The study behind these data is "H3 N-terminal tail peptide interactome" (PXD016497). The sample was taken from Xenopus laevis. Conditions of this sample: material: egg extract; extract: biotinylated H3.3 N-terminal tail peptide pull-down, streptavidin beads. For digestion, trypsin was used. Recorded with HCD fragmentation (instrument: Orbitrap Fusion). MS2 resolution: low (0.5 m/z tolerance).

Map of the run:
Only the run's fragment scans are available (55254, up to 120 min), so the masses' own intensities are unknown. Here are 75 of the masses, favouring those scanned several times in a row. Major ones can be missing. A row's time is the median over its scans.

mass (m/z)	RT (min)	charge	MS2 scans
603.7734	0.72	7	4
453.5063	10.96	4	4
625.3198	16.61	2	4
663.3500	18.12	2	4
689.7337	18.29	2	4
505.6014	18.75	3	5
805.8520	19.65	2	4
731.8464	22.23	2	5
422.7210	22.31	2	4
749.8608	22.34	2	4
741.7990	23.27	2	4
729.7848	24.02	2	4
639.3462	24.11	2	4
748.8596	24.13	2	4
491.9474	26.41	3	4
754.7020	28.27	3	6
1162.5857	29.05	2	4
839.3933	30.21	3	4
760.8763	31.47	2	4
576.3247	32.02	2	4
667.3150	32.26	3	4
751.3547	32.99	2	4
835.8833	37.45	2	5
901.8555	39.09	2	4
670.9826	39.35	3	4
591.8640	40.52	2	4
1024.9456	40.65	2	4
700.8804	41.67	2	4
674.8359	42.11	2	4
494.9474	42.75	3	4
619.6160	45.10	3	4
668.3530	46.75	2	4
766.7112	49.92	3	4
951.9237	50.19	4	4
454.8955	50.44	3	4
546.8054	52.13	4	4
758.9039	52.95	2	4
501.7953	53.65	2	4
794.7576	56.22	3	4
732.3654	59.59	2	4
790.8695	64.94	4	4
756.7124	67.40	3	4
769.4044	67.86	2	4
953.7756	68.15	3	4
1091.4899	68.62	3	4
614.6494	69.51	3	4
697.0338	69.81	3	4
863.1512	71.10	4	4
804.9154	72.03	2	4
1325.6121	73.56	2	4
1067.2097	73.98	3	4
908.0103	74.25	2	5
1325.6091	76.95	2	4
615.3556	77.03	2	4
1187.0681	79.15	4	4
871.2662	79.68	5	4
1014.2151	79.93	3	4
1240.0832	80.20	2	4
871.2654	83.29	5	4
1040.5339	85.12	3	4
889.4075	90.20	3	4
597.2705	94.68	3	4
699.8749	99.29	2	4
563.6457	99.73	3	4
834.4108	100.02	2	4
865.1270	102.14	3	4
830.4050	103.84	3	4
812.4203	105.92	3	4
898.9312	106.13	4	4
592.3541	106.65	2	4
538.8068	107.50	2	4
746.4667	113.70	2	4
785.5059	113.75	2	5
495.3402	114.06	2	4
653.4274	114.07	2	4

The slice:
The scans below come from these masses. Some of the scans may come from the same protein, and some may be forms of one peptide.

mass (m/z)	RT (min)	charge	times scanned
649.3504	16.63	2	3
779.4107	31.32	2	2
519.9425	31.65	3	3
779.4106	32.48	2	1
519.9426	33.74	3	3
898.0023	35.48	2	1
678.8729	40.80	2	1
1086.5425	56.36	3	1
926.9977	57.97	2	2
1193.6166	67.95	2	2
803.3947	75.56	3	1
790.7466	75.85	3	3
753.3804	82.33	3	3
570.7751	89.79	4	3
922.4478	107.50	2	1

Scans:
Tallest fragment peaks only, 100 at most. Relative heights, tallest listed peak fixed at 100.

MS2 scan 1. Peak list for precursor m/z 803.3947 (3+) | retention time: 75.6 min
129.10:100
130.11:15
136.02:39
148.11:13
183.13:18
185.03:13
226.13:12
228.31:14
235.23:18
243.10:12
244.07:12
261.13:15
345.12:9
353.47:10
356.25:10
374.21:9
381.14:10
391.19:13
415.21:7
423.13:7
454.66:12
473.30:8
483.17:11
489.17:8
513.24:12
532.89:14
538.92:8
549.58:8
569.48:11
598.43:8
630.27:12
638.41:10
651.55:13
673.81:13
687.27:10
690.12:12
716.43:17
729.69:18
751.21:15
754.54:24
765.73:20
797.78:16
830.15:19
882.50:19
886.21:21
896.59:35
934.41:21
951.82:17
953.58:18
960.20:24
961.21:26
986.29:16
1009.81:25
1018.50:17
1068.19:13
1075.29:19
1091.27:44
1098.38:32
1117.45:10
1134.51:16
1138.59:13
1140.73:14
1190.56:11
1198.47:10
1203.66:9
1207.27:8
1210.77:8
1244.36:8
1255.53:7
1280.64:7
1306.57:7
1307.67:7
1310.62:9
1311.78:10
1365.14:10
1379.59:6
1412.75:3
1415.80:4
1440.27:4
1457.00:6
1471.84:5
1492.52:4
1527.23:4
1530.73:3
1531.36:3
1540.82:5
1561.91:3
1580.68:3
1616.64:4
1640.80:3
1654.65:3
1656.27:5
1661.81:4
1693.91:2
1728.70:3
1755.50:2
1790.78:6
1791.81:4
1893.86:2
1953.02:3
Peptide candidates:
1) KVYVKPDMHLEGEDLLLEIE and a calcium ion in place of two protons (+37.947 Da), position not fixed by the fragments | fairly confident
Peak labels:
ion	m/z
Imm-Y	136.02
y1	148.11
y2	261.13
b3	391.19
b9 2+	549.58
a6	687.27
b7	830.15
y7	882.50
b15 2+	896.59
b16 2+	953.58
y16 2+	960.20
b8	961.21
b17 2+ or y17 2+	1009.81
y9	1068.19
y18 2+	1091.27
b9	1098.38
y19 2+	1140.73
y11	1310.62
b12-H2O	1379.59
y15	1790.78
y15 iso1	1791.81

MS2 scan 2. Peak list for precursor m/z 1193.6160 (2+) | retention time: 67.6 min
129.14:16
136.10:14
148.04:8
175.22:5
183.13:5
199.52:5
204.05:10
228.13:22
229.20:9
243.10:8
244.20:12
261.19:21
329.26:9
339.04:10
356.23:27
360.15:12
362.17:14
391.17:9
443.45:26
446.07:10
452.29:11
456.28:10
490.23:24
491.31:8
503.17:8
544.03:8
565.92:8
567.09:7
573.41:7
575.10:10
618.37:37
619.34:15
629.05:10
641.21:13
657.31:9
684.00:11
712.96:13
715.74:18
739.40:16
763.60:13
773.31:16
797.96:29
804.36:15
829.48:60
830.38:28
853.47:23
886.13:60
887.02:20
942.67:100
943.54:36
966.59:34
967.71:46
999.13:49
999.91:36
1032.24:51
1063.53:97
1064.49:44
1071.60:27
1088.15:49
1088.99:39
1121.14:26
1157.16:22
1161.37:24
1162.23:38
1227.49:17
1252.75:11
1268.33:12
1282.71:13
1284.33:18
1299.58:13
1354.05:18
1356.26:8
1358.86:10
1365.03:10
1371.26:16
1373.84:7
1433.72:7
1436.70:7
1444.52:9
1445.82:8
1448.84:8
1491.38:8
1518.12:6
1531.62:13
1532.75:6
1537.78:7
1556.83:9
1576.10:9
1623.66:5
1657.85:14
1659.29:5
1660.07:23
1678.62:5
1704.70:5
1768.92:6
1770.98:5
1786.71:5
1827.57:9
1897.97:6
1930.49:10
Compared with scan 1, the neutral mass is about 21.94 Da lighter. Recurring here: that scan's b3, y1 and y2. Moved by the same mass, divided by the ion's charge: scan 1's b16 2+ to 942.67, y15 to 1768.92.
Peptide candidates:
1) KVYVKPDM[+15.9949]HLEGEDLLLEIE | confident
Peak labels:
ion	m/z
Imm-Y	136.10
y1	148.04
b2	228.13
y2-H2O	243.10
y2	261.19
b3	391.17
b4	490.23
b4 iso1	491.31
y4	503.17
b5	618.37
b5 iso1	619.34
b14 2+	829.48
b15 2+	886.13
b16 2+	942.67
b18 2+	1063.53
b10	1227.49
y13	1556.83
b14	1657.85
y15	1768.92
b15	1770.98

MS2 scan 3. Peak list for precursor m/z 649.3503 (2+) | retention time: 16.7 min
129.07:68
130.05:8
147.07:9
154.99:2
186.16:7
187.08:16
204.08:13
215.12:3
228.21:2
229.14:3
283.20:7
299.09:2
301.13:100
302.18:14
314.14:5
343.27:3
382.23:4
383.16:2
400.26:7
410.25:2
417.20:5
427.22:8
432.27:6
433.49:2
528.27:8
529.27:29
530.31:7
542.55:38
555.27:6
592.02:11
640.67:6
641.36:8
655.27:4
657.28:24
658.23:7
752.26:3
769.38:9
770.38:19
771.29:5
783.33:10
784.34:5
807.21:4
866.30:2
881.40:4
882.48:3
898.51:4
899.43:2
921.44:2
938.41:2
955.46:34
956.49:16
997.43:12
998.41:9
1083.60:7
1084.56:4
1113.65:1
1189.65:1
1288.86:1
Peptide candidates:
1) DVKGQIGAPMPGK | confident
Peak labels:
ion	m/z
y1-H2O	129.07
y1	147.07
y2-H2O	186.16
a2 or y2-NH3	187.08
y2	204.08
b2	215.12
y3-H2O	283.20
y3	301.13
b3	343.27
b4-H2O	382.23
b4	400.26
y4	432.27
b5	528.27
y5	529.27
y5 iso1	530.31
y11 2+	542.55
y12 2+	592.02
b6	641.36
y7	657.28
y7 iso1	658.23
b8-NH3	752.26
b8	769.38
y8	770.38
y8 iso1	771.29
b9	866.30
y9-NH3	881.40
y9-NH3 iso1	882.48
y9	898.51
y9 iso1	899.43
y10-NH3	938.41
y10	955.46
y10 iso1	956.49
b10	997.43
b10 iso1	998.41
y11	1083.60
y11 iso1	1084.56

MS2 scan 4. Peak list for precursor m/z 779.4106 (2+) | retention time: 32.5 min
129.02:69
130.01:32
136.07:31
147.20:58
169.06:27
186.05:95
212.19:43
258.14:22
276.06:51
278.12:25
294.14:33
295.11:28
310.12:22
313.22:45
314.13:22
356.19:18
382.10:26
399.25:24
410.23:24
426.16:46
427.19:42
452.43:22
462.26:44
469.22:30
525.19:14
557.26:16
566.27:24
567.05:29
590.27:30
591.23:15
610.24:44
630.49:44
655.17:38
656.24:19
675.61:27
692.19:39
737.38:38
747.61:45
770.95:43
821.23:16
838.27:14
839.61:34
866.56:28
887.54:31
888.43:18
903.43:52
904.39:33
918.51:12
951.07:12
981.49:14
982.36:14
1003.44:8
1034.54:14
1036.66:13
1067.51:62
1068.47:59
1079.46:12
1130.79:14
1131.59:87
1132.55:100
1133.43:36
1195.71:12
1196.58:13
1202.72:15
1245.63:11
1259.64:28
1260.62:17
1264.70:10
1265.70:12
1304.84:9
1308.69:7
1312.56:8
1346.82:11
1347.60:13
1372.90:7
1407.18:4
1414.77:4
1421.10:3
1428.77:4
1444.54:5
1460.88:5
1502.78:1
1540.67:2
Peptide candidates:
1) GQIGAPMPGKVIDM[+15.9949]K | confident
Peak labels:
ion	m/z
y1-H2O	129.02
y1	147.20
b2-NH3	169.06
b2	186.05
y2-H2O	276.06
y2	294.14
b4	356.19
a5	399.25
b5-NH3	410.23
y8 2+	452.43
b10 2+	469.22
y10-H2O 2+	557.26
y10 2+ or b12-H2O 2+	566.27
y12 2+	630.49
b7	655.17
b7 iso1	656.24
y8	903.43
y8 iso1	904.39
y9	1034.54
b11	1036.66
y10	1131.59
b12-NH3	1132.55
b12-NH3 iso1	1133.43
y11	1202.72
y12	1259.64
y12 iso1	1260.62
b13	1264.70
y13	1372.90

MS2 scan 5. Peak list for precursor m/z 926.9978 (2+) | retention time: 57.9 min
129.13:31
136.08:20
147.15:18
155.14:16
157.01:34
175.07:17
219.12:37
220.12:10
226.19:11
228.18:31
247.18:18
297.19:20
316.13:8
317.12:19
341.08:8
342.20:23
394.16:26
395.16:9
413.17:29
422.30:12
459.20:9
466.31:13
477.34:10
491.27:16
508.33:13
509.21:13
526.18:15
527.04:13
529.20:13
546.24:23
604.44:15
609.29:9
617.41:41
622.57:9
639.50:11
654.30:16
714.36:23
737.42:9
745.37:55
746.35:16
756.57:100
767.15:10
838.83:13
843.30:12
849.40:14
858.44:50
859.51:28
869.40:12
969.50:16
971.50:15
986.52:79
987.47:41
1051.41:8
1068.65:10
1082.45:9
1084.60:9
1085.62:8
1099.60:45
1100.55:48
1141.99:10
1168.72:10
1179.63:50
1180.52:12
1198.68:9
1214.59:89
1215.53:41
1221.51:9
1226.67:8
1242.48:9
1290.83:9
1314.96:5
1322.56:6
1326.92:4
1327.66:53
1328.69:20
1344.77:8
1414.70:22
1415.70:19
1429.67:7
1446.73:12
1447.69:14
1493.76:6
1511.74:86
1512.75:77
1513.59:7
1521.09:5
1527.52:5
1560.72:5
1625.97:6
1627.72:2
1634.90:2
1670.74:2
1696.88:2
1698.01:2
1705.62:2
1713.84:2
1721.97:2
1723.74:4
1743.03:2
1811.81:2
Peptide candidates:
1) GVANPSLDIQLQATQAAR | confident
Peak labels:
ion	m/z
a2	129.13
b2	157.01
y1	175.07
b3	228.18
y3	317.12
b4	342.20
b5-NH3	422.30
b6-H2O	508.33
b6	526.18
y5-NH3	529.20
y5	546.24
y6	617.41
b8-NH3	737.42
y7	745.37
y7 iso1	746.35
y14 2+	756.57
b9-H2O	849.40
y8	858.44
y8 iso1	859.51
y9-NH3	969.50
y9	986.52
y9 iso1	987.47
y10	1099.60
y11	1214.59
y11 iso1	1215.53
y12	1327.66
y12 iso1	1328.69
y13	1414.70
y13 iso1	1415.70
y14-H2O	1493.76
y14	1511.74
y14 iso1	1512.75
y15	1625.97
y16	1696.88
y16 iso1	1698.01

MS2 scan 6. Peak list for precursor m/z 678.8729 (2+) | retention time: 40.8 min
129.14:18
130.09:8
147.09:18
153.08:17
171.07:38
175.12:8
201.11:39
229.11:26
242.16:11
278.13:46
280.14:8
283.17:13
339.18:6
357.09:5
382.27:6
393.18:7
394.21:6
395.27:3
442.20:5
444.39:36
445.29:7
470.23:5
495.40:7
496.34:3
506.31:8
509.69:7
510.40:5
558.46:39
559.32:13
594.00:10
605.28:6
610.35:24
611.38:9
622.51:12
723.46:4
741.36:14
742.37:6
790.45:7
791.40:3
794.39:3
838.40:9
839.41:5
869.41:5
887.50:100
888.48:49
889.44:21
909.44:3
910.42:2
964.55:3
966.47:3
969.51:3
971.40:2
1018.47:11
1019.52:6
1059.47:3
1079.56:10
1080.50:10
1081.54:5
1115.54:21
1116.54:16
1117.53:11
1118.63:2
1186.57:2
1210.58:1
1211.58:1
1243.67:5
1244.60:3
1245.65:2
Peptide candidates:
1) IGAPMPGKVIDMK | confident
Peak labels:
ion	m/z
y1-H2O	129.14
y1	147.09
b2-H2O	153.08
b2	171.07
b3	242.16
y2	278.13
b4	339.18
y3	393.18
a5	442.20
y8 2+	444.39
b5	470.23
y4	506.31
y9 2+	509.69
y10 2+	558.46
y11 2+	594.00
y5	605.28
y12 2+	622.51
y7	790.45
y7 iso1	791.40
y8-H2O	869.41
y8	887.50
y8 iso1	888.48
b10	964.55
y9	1018.47
y9 iso1	1019.52
b11	1079.56
y10	1115.54
y10 iso1	1116.54
y11	1186.57
b12	1210.58
y12	1243.67
y12 iso1	1244.60

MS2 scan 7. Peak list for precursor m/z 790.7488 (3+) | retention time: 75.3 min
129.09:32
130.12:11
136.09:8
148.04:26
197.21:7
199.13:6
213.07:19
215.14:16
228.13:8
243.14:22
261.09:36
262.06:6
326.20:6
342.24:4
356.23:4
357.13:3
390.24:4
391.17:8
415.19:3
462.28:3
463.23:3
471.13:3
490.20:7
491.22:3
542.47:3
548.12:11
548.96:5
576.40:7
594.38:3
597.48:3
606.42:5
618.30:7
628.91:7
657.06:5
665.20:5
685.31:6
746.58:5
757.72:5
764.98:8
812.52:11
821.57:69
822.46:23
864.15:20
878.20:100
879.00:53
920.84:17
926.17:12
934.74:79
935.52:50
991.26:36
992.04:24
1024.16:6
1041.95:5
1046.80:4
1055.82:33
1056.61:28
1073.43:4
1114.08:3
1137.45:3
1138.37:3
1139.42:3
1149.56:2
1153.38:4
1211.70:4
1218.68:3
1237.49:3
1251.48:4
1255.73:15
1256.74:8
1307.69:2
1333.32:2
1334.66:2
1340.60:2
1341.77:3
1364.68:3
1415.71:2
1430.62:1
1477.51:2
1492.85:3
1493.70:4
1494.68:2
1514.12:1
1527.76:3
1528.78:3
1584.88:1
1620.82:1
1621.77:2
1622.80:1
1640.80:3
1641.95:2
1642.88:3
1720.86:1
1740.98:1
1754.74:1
Relative to scan 2, the neutral mass is about 15.99 Da lighter. Shared peaks include that scan's b2, b3, b4, b5, y1 and y2. Moved by the same mass, divided by the ion's charge: scan 2's b10 to 1211.70, b14 2+ to 821.57, b15 to 1754.74, b15 2+ to 878.20, b16 2+ to 934.74.
Peptide candidates:
1) KVYVKPDMHLEGEDLLLEIE | confident
Peak labels:
ion	m/z
Imm-Y	136.09
y1	148.04
b2	228.13
y2-H2O	243.14
y2	261.09
y3	390.24
b3	391.17
b4	490.20
b4 iso1	491.22
b14 3+	548.12
b10 2+	606.42
b5	618.30
b7-H2O or b14-H2O 2+	812.52
b14 2+	821.57
b15 2+	878.20
b16 2+	934.74
b17 2+	991.26
b18 2+	1055.82
b10	1211.70
b11	1340.60
b15	1754.74

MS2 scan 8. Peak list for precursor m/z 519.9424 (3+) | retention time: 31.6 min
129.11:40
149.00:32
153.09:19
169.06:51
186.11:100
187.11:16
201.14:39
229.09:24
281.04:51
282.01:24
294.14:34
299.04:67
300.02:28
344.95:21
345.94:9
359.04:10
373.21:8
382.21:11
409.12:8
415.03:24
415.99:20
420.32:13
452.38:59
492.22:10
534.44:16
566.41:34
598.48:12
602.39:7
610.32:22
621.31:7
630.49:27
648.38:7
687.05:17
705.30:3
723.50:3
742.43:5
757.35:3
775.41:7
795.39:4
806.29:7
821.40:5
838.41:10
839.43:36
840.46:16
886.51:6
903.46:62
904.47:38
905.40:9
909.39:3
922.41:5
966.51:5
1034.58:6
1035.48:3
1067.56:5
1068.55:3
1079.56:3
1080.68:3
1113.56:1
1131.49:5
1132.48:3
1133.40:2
The same neutral mass as scan 4, at another charge. Shared peaks include scan 4's b2, y2, y8, y8 2+, y9, y10 and y12 2+.
Peptide candidates:
1) GQIGAPMPGKVIDM[+15.9949]K | confident
Peak labels:
ion	m/z
y1-H2O	129.11
b2-NH3	169.06
b2	186.11
y2	294.14
b3	299.04
y3	409.12
y8 2+	452.38
y10 2+	566.41
y5	621.31
y12 2+	630.49
y13 2+	687.05
y7	806.29
y8-NH3	886.51
y8	903.46
y8 iso1	904.47
y9	1034.58
y9 iso1	1035.48
y10-H2O	1113.56
y10	1131.49
y10 iso1	1132.48

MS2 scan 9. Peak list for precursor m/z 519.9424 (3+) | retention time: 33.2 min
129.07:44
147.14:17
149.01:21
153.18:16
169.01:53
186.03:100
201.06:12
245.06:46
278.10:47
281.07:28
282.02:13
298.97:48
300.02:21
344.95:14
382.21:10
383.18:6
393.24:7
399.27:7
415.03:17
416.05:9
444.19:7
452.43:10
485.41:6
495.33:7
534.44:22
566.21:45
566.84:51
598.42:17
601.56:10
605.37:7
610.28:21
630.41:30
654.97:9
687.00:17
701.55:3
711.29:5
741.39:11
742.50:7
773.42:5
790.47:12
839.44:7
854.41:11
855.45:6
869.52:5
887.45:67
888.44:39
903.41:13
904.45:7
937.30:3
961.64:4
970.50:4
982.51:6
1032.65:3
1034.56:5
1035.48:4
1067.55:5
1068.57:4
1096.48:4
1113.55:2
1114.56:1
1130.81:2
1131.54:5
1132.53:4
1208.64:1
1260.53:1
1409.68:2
Same precursor as scan 8, but 2 min later. A modification may sit on another residue here, which would move the fragments between the two sites. The peaks in common include scan 8's b2, b3, y10, y10 2+, y12 2+ and y13 2+.
Peptide candidates:
1) GQIGAPM[+15.9949]PGKVIDMK | confident
Peak labels:
ion	m/z
y1-H2O	129.07
y1	147.14
b2-NH3	169.01
b2	186.03
y2	278.10
b3-H2O	281.07
b3	298.97
y3	393.24
a5	399.27
y8 2+	444.19
y10 2+	566.21
y11 2+	601.56
y5	605.37
y12 2+	630.41
y13 2+	687.00
y7-NH3	773.42
y7	790.47
y8-H2O	869.52
y8	887.45
y8 iso1	888.44
y10	1131.54
y10 iso1	1132.53

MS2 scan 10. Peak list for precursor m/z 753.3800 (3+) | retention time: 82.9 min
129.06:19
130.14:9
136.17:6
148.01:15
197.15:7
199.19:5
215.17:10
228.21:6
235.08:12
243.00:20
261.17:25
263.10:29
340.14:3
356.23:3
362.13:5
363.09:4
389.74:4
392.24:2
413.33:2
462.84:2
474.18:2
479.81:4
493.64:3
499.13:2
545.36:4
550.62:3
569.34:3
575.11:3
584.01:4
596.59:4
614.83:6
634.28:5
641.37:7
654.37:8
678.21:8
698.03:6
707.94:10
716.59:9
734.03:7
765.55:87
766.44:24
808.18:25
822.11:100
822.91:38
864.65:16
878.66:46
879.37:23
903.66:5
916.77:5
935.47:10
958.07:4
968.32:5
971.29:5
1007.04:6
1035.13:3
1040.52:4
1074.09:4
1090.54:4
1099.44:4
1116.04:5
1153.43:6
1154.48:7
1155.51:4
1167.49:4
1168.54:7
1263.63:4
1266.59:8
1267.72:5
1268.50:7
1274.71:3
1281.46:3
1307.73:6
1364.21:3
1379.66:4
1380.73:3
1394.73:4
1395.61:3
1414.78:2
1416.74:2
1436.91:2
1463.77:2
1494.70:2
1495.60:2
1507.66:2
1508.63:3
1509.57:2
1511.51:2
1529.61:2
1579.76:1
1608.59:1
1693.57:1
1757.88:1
Relative to scan 2, this peptide measures about 128.10 Da lighter. The peaks in common include scan 2's y1 and y2. Shifted by that mass, divided by the ion's charge: scan 2's b3 to 263.10 (b2 here), b4 to 362.13 (b3 here), b10 to 1099.44 (b9 here), b14 to 1529.61 (b13 here), b14 2+ to 765.55 (b13 2+ here).
Peptide candidates:
1) VYVKPDM[+15.9949]HLEGEDLLLEIE | confident
Peak labels:
ion	m/z
Imm-Y	136.17
y1	148.01
a2	235.08
y2-H2O	243.00
y2	261.17
b2	263.10
b3	362.13
b5-H2O	569.34
b10 2+	614.83
b12 2+	707.94
b13 2+	765.55
b14 2+	822.11
b15 2+	878.66
b16 2+	935.47
b9	1099.44
b12	1414.78
b13	1529.61

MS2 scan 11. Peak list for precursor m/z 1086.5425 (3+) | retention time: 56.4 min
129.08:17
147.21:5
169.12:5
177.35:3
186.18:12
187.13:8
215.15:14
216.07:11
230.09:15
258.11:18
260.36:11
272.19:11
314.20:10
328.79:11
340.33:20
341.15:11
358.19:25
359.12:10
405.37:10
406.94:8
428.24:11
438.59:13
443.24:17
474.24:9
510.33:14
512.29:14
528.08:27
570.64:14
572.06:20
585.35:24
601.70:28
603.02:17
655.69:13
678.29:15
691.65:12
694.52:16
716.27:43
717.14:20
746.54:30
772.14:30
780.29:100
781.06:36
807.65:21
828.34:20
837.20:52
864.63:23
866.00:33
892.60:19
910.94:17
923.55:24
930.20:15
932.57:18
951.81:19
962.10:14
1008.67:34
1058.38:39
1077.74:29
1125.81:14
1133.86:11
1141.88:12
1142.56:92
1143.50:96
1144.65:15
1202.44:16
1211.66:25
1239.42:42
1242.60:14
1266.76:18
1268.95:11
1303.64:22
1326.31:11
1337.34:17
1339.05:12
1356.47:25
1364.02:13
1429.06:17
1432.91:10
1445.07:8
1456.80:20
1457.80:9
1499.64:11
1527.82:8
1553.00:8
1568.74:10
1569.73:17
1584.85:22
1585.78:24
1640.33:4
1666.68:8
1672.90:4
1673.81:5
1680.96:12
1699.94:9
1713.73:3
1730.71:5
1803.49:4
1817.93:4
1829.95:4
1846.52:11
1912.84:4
Peptide candidates:
1) HTHVQDGEAGGITQQ[+0.9840]IGATNVPLDAIQEQTK | tentative
2) HTHVQDGEAGGITQ[+0.9840]QIGATNVPLDAIQEQTK | doubtful
3) HTHVQDGEAGGITQQIGATNVPLDAIQEQTK at M+1 | doubtful
Peak labels (best match):
ion	m/z
y1-H2O	129.08
y1	147.21
y2-H2O	230.09
b3-H2O or y3-H2O	358.19
b5-H2O	585.35
b18 3+ or b12 2+	601.70
b14 2+	716.27
y6	746.54
b16 2+	837.20
b17 2+	866.00
b18-H2O 2+	892.60
y8	932.57
b20 2+	1008.67
b21 2+	1058.38
y10	1142.56
b12	1202.44
y24 2+	1242.60
b13	1303.64
b28-H2O 2+ or y28-H2O 2+	1432.91
y13	1456.80
y13 iso1	1457.80
y14	1527.82
y15	1584.85
y15 iso1	1585.78
b16	1673.81
b17-NH3	1713.73
b17	1730.71

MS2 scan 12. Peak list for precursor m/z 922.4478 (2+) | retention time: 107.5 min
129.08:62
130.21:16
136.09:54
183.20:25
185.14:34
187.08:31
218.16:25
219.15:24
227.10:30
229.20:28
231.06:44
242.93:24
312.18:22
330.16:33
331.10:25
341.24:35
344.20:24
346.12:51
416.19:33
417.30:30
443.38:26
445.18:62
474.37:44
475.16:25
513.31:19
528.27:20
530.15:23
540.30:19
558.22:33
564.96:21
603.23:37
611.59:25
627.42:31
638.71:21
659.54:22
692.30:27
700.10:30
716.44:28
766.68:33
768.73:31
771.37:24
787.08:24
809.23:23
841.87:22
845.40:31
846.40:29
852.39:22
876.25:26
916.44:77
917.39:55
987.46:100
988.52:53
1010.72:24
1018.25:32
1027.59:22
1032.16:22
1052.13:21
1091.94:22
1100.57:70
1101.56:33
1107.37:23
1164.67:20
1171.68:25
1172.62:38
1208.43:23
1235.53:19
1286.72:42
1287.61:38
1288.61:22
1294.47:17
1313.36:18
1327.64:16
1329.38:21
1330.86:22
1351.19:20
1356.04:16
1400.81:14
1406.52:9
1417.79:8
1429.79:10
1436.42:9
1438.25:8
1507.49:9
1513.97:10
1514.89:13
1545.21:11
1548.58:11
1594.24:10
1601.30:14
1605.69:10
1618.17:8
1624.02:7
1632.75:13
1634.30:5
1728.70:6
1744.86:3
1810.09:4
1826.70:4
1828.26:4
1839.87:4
Peptide candidates:
1) DDVDLDALAAEIEGAGAAK | confident
Peak labels:
ion	m/z
y1-H2O	129.08
y2	218.16
b2	231.06
b3-H2O	312.18
b3	330.16
y4	346.12
b4	445.18
y6	474.37
a5	530.15
b5-H2O	540.30
b5	558.22
y7	603.23
y8	716.44
y9	845.40
y10	916.44
y10 iso1	917.39
y11	987.46
y11 iso1	988.52
y12	1100.57
y12 iso1	1101.56
y13	1171.68
y14	1286.72
y14 iso1	1287.61
y16	1514.89
y18	1728.70

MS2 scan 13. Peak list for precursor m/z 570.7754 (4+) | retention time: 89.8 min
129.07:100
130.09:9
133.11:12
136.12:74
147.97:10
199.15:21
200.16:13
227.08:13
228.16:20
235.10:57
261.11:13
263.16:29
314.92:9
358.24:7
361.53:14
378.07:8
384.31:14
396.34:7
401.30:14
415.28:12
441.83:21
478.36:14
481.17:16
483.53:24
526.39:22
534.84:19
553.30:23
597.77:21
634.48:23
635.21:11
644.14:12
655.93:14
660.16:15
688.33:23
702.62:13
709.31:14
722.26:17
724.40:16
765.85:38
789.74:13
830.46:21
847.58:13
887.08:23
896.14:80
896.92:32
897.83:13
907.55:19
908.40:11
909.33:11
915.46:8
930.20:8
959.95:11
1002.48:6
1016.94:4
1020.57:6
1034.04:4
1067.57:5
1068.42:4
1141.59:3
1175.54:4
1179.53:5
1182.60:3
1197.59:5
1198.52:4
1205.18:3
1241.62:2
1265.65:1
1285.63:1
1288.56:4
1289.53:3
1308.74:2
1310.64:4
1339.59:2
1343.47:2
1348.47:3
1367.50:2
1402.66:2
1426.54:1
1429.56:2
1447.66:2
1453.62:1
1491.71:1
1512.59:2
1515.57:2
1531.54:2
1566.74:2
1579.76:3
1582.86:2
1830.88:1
Relative to scan 1, the neutral mass is about 128.09 Da lighter. Recurring here: that scan's y1, y2, y11 and y16 2+. Moved by the same mass: scan 1's b3 to 263.16 (b2 here).
Peptide candidates:
1) VYVKPDMHLEGEDLLLEIE and a calcium ion in place of two protons (+37.947 Da), position not fixed by the fragments | fairly confident
Peak labels:
ion	m/z
Imm-Y	136.12
y1	147.97
a2	235.10
y2	261.11
b2	263.16
b10-H2O 2+	597.77
b11 2+	635.21
b6	702.62
y12 2+	724.40
y13 2+	789.74
y14 2+	847.58
y15-H2O 2+	887.08
y15 2+	896.14
y16 2+	959.95
y10-H2O	1179.53
y10	1197.59
y10 iso1	1198.52
y11	1310.64
y12	1447.66

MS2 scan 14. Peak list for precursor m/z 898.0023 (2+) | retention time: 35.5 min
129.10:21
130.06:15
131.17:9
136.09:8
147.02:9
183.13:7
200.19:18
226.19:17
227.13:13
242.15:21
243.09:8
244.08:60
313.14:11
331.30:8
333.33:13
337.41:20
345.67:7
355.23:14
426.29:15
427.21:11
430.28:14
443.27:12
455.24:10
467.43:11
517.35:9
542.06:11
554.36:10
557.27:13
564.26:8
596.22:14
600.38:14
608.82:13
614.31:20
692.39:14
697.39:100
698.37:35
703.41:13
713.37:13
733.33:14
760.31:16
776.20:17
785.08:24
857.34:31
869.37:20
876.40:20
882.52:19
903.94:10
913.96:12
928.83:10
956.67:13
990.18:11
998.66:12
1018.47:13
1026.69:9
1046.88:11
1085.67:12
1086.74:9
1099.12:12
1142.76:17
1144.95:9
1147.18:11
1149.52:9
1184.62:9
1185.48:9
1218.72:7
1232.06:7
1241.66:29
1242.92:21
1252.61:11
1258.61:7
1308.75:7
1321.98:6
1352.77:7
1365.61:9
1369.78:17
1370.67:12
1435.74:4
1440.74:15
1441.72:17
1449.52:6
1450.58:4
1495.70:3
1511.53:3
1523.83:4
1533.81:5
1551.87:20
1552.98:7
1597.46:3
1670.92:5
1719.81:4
Peptide candidates:
1) LLQAQGVEVPSKDSVPK | confident
Peak labels:
ion	m/z
y1-H2O	129.10
y1	147.02
y2-H2O	226.19
y2	244.08
b3	355.23
b4	426.29
y4	430.28
b5	554.36
b7-H2O	692.39
y7	760.31
y15 2+	785.08
y8	857.34
y9	956.67
b10-NH3	1018.47
y10	1085.67
y10 iso1	1086.74
y11	1184.62
y12	1241.66
y13-NH3	1352.77
b13	1365.61
y13	1369.78
y13 iso1	1370.67
b14-NH3	1435.74
y14	1440.74
a15	1523.83
b15-H2O	1533.81
b15	1551.87
b15 iso1	1552.98

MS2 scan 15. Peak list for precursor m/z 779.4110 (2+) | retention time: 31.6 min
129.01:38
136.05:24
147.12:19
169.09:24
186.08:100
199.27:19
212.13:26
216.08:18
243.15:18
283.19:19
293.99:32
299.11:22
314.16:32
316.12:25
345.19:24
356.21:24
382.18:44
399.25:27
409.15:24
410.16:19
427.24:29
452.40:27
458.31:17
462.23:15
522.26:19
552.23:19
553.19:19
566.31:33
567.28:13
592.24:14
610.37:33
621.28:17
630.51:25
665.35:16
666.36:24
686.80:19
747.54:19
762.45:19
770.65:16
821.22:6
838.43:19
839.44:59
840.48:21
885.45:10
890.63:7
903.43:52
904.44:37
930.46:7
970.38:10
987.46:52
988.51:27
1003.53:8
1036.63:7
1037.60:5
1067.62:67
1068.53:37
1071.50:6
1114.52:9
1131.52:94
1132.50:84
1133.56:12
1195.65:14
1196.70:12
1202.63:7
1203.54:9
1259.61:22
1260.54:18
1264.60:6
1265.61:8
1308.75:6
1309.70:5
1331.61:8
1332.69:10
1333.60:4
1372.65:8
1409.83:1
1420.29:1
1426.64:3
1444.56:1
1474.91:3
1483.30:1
The same precursor as scan 4. Shared peaks include that scan's y2, y8, y8 2+, y10, y11, y12, y12 2+ and y13.
Peptide candidates:
1) GQIGAPMPGKVIDM[+15.9949]K | confident
Peak labels:
ion	m/z
y1-H2O	129.01
y1	147.12
b2-NH3	169.09
b2	186.08
y2	293.99
b3	299.11
b4	356.21
a5	399.25
y3 or b5-H2O	409.15
b5	427.24
y8 2+	452.40
y4	522.26
y10 2+	566.31
y5	621.28
y12 2+	630.51
y13 2+	686.80
prec-H2O 2+	770.65
y8-H2O	885.45
y8	903.43
y8 iso1	904.44
b11	1036.63
b11 iso1	1037.60
y10-NH3	1114.52
y10	1131.52
y10 iso1	1132.50
y11	1202.63
y12	1259.61
y12 iso1	1260.54
b13	1264.60
y13	1372.65

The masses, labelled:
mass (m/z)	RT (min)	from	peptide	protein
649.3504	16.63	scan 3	DVKGQIGAPMPGK	Pyruvate carboxylase (A0A1L8GCZ4)
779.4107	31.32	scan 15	GQIGAPMPGKVIDM[+15.9949]K	Pyruvate carboxylase (A0A1L8GCZ4)
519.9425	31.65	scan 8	GQIGAPMPGKVIDM[+15.9949]K	Pyruvate carboxylase (A0A1L8GCZ4)
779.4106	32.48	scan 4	GQIGAPMPGKVIDM[+15.9949]K	Pyruvate carboxylase (A0A1L8GCZ4)
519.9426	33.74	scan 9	GQIGAPM[+15.9949]PGKVIDMK	Pyruvate carboxylase (A0A1L8GCZ4)
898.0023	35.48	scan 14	LLQAQGVEVPSKDSVPK	Eukaryotic translation initiation factor 5B (A0A8J1MFI4)
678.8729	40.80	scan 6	IGAPMPGKVIDMK	Pyruvate carboxylase (A0A1L8GCZ4)
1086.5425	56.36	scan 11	HTHVQDGEAGGITQQ[+0.9840]IGATNVPLDAIQEQTK (modification uncertain)	Eukaryotic translation initiation factor 5B (A0A8J1MFI4)
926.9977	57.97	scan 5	GVANPSLDIQLQATQAAR	hpca-prov
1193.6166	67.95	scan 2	KVYVKPDM[+15.9949]HLEGEDLLLEIE	Pyruvate carboxylase (A0A1L8GCZ4)
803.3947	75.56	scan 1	KVYVKPDMHLEGEDLLLEIE + a calcium ion in place of two protons (+37.947 Da) (site open)	Pyruvate carboxylase (A0A1L8GCZ4)
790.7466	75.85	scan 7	KVYVKPDMHLEGEDLLLEIE	Pyruvate carboxylase (A0A1L8GCZ4)
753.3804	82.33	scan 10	VYVKPDM[+15.9949]HLEGEDLLLEIE	Pyruvate carboxylase (A0A1L8GCZ4)
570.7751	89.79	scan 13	VYVKPDMHLEGEDLLLEIE plus a calcium ion in place of two protons (+37.947 Da), site not determined	Pyruvate carboxylase (A0A1L8GCZ4)
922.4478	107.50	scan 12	DDVDLDALAAEIEGAGAAK	Eukaryotic translation initiation factor 5B (A0A8J1MFI4)

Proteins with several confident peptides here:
- Scans 1, 2, 3, 4, 6, 7, 8, 9, 10, 13 and 15: 5 peptides of Pyruvate carboxylase (LOC108715122, A0A1L8GCZ4). These scans cover residues 1106-1123 and 1158-1177 of its 1177 residues.
- Scans 11, 12 and 14: 3 peptides of Eukaryotic translation initiation factor 5B (LOC108709719, A0A8J1MFI4). These scans cover residues 15-33, 409-425 and 648-678 of its 1215 residues.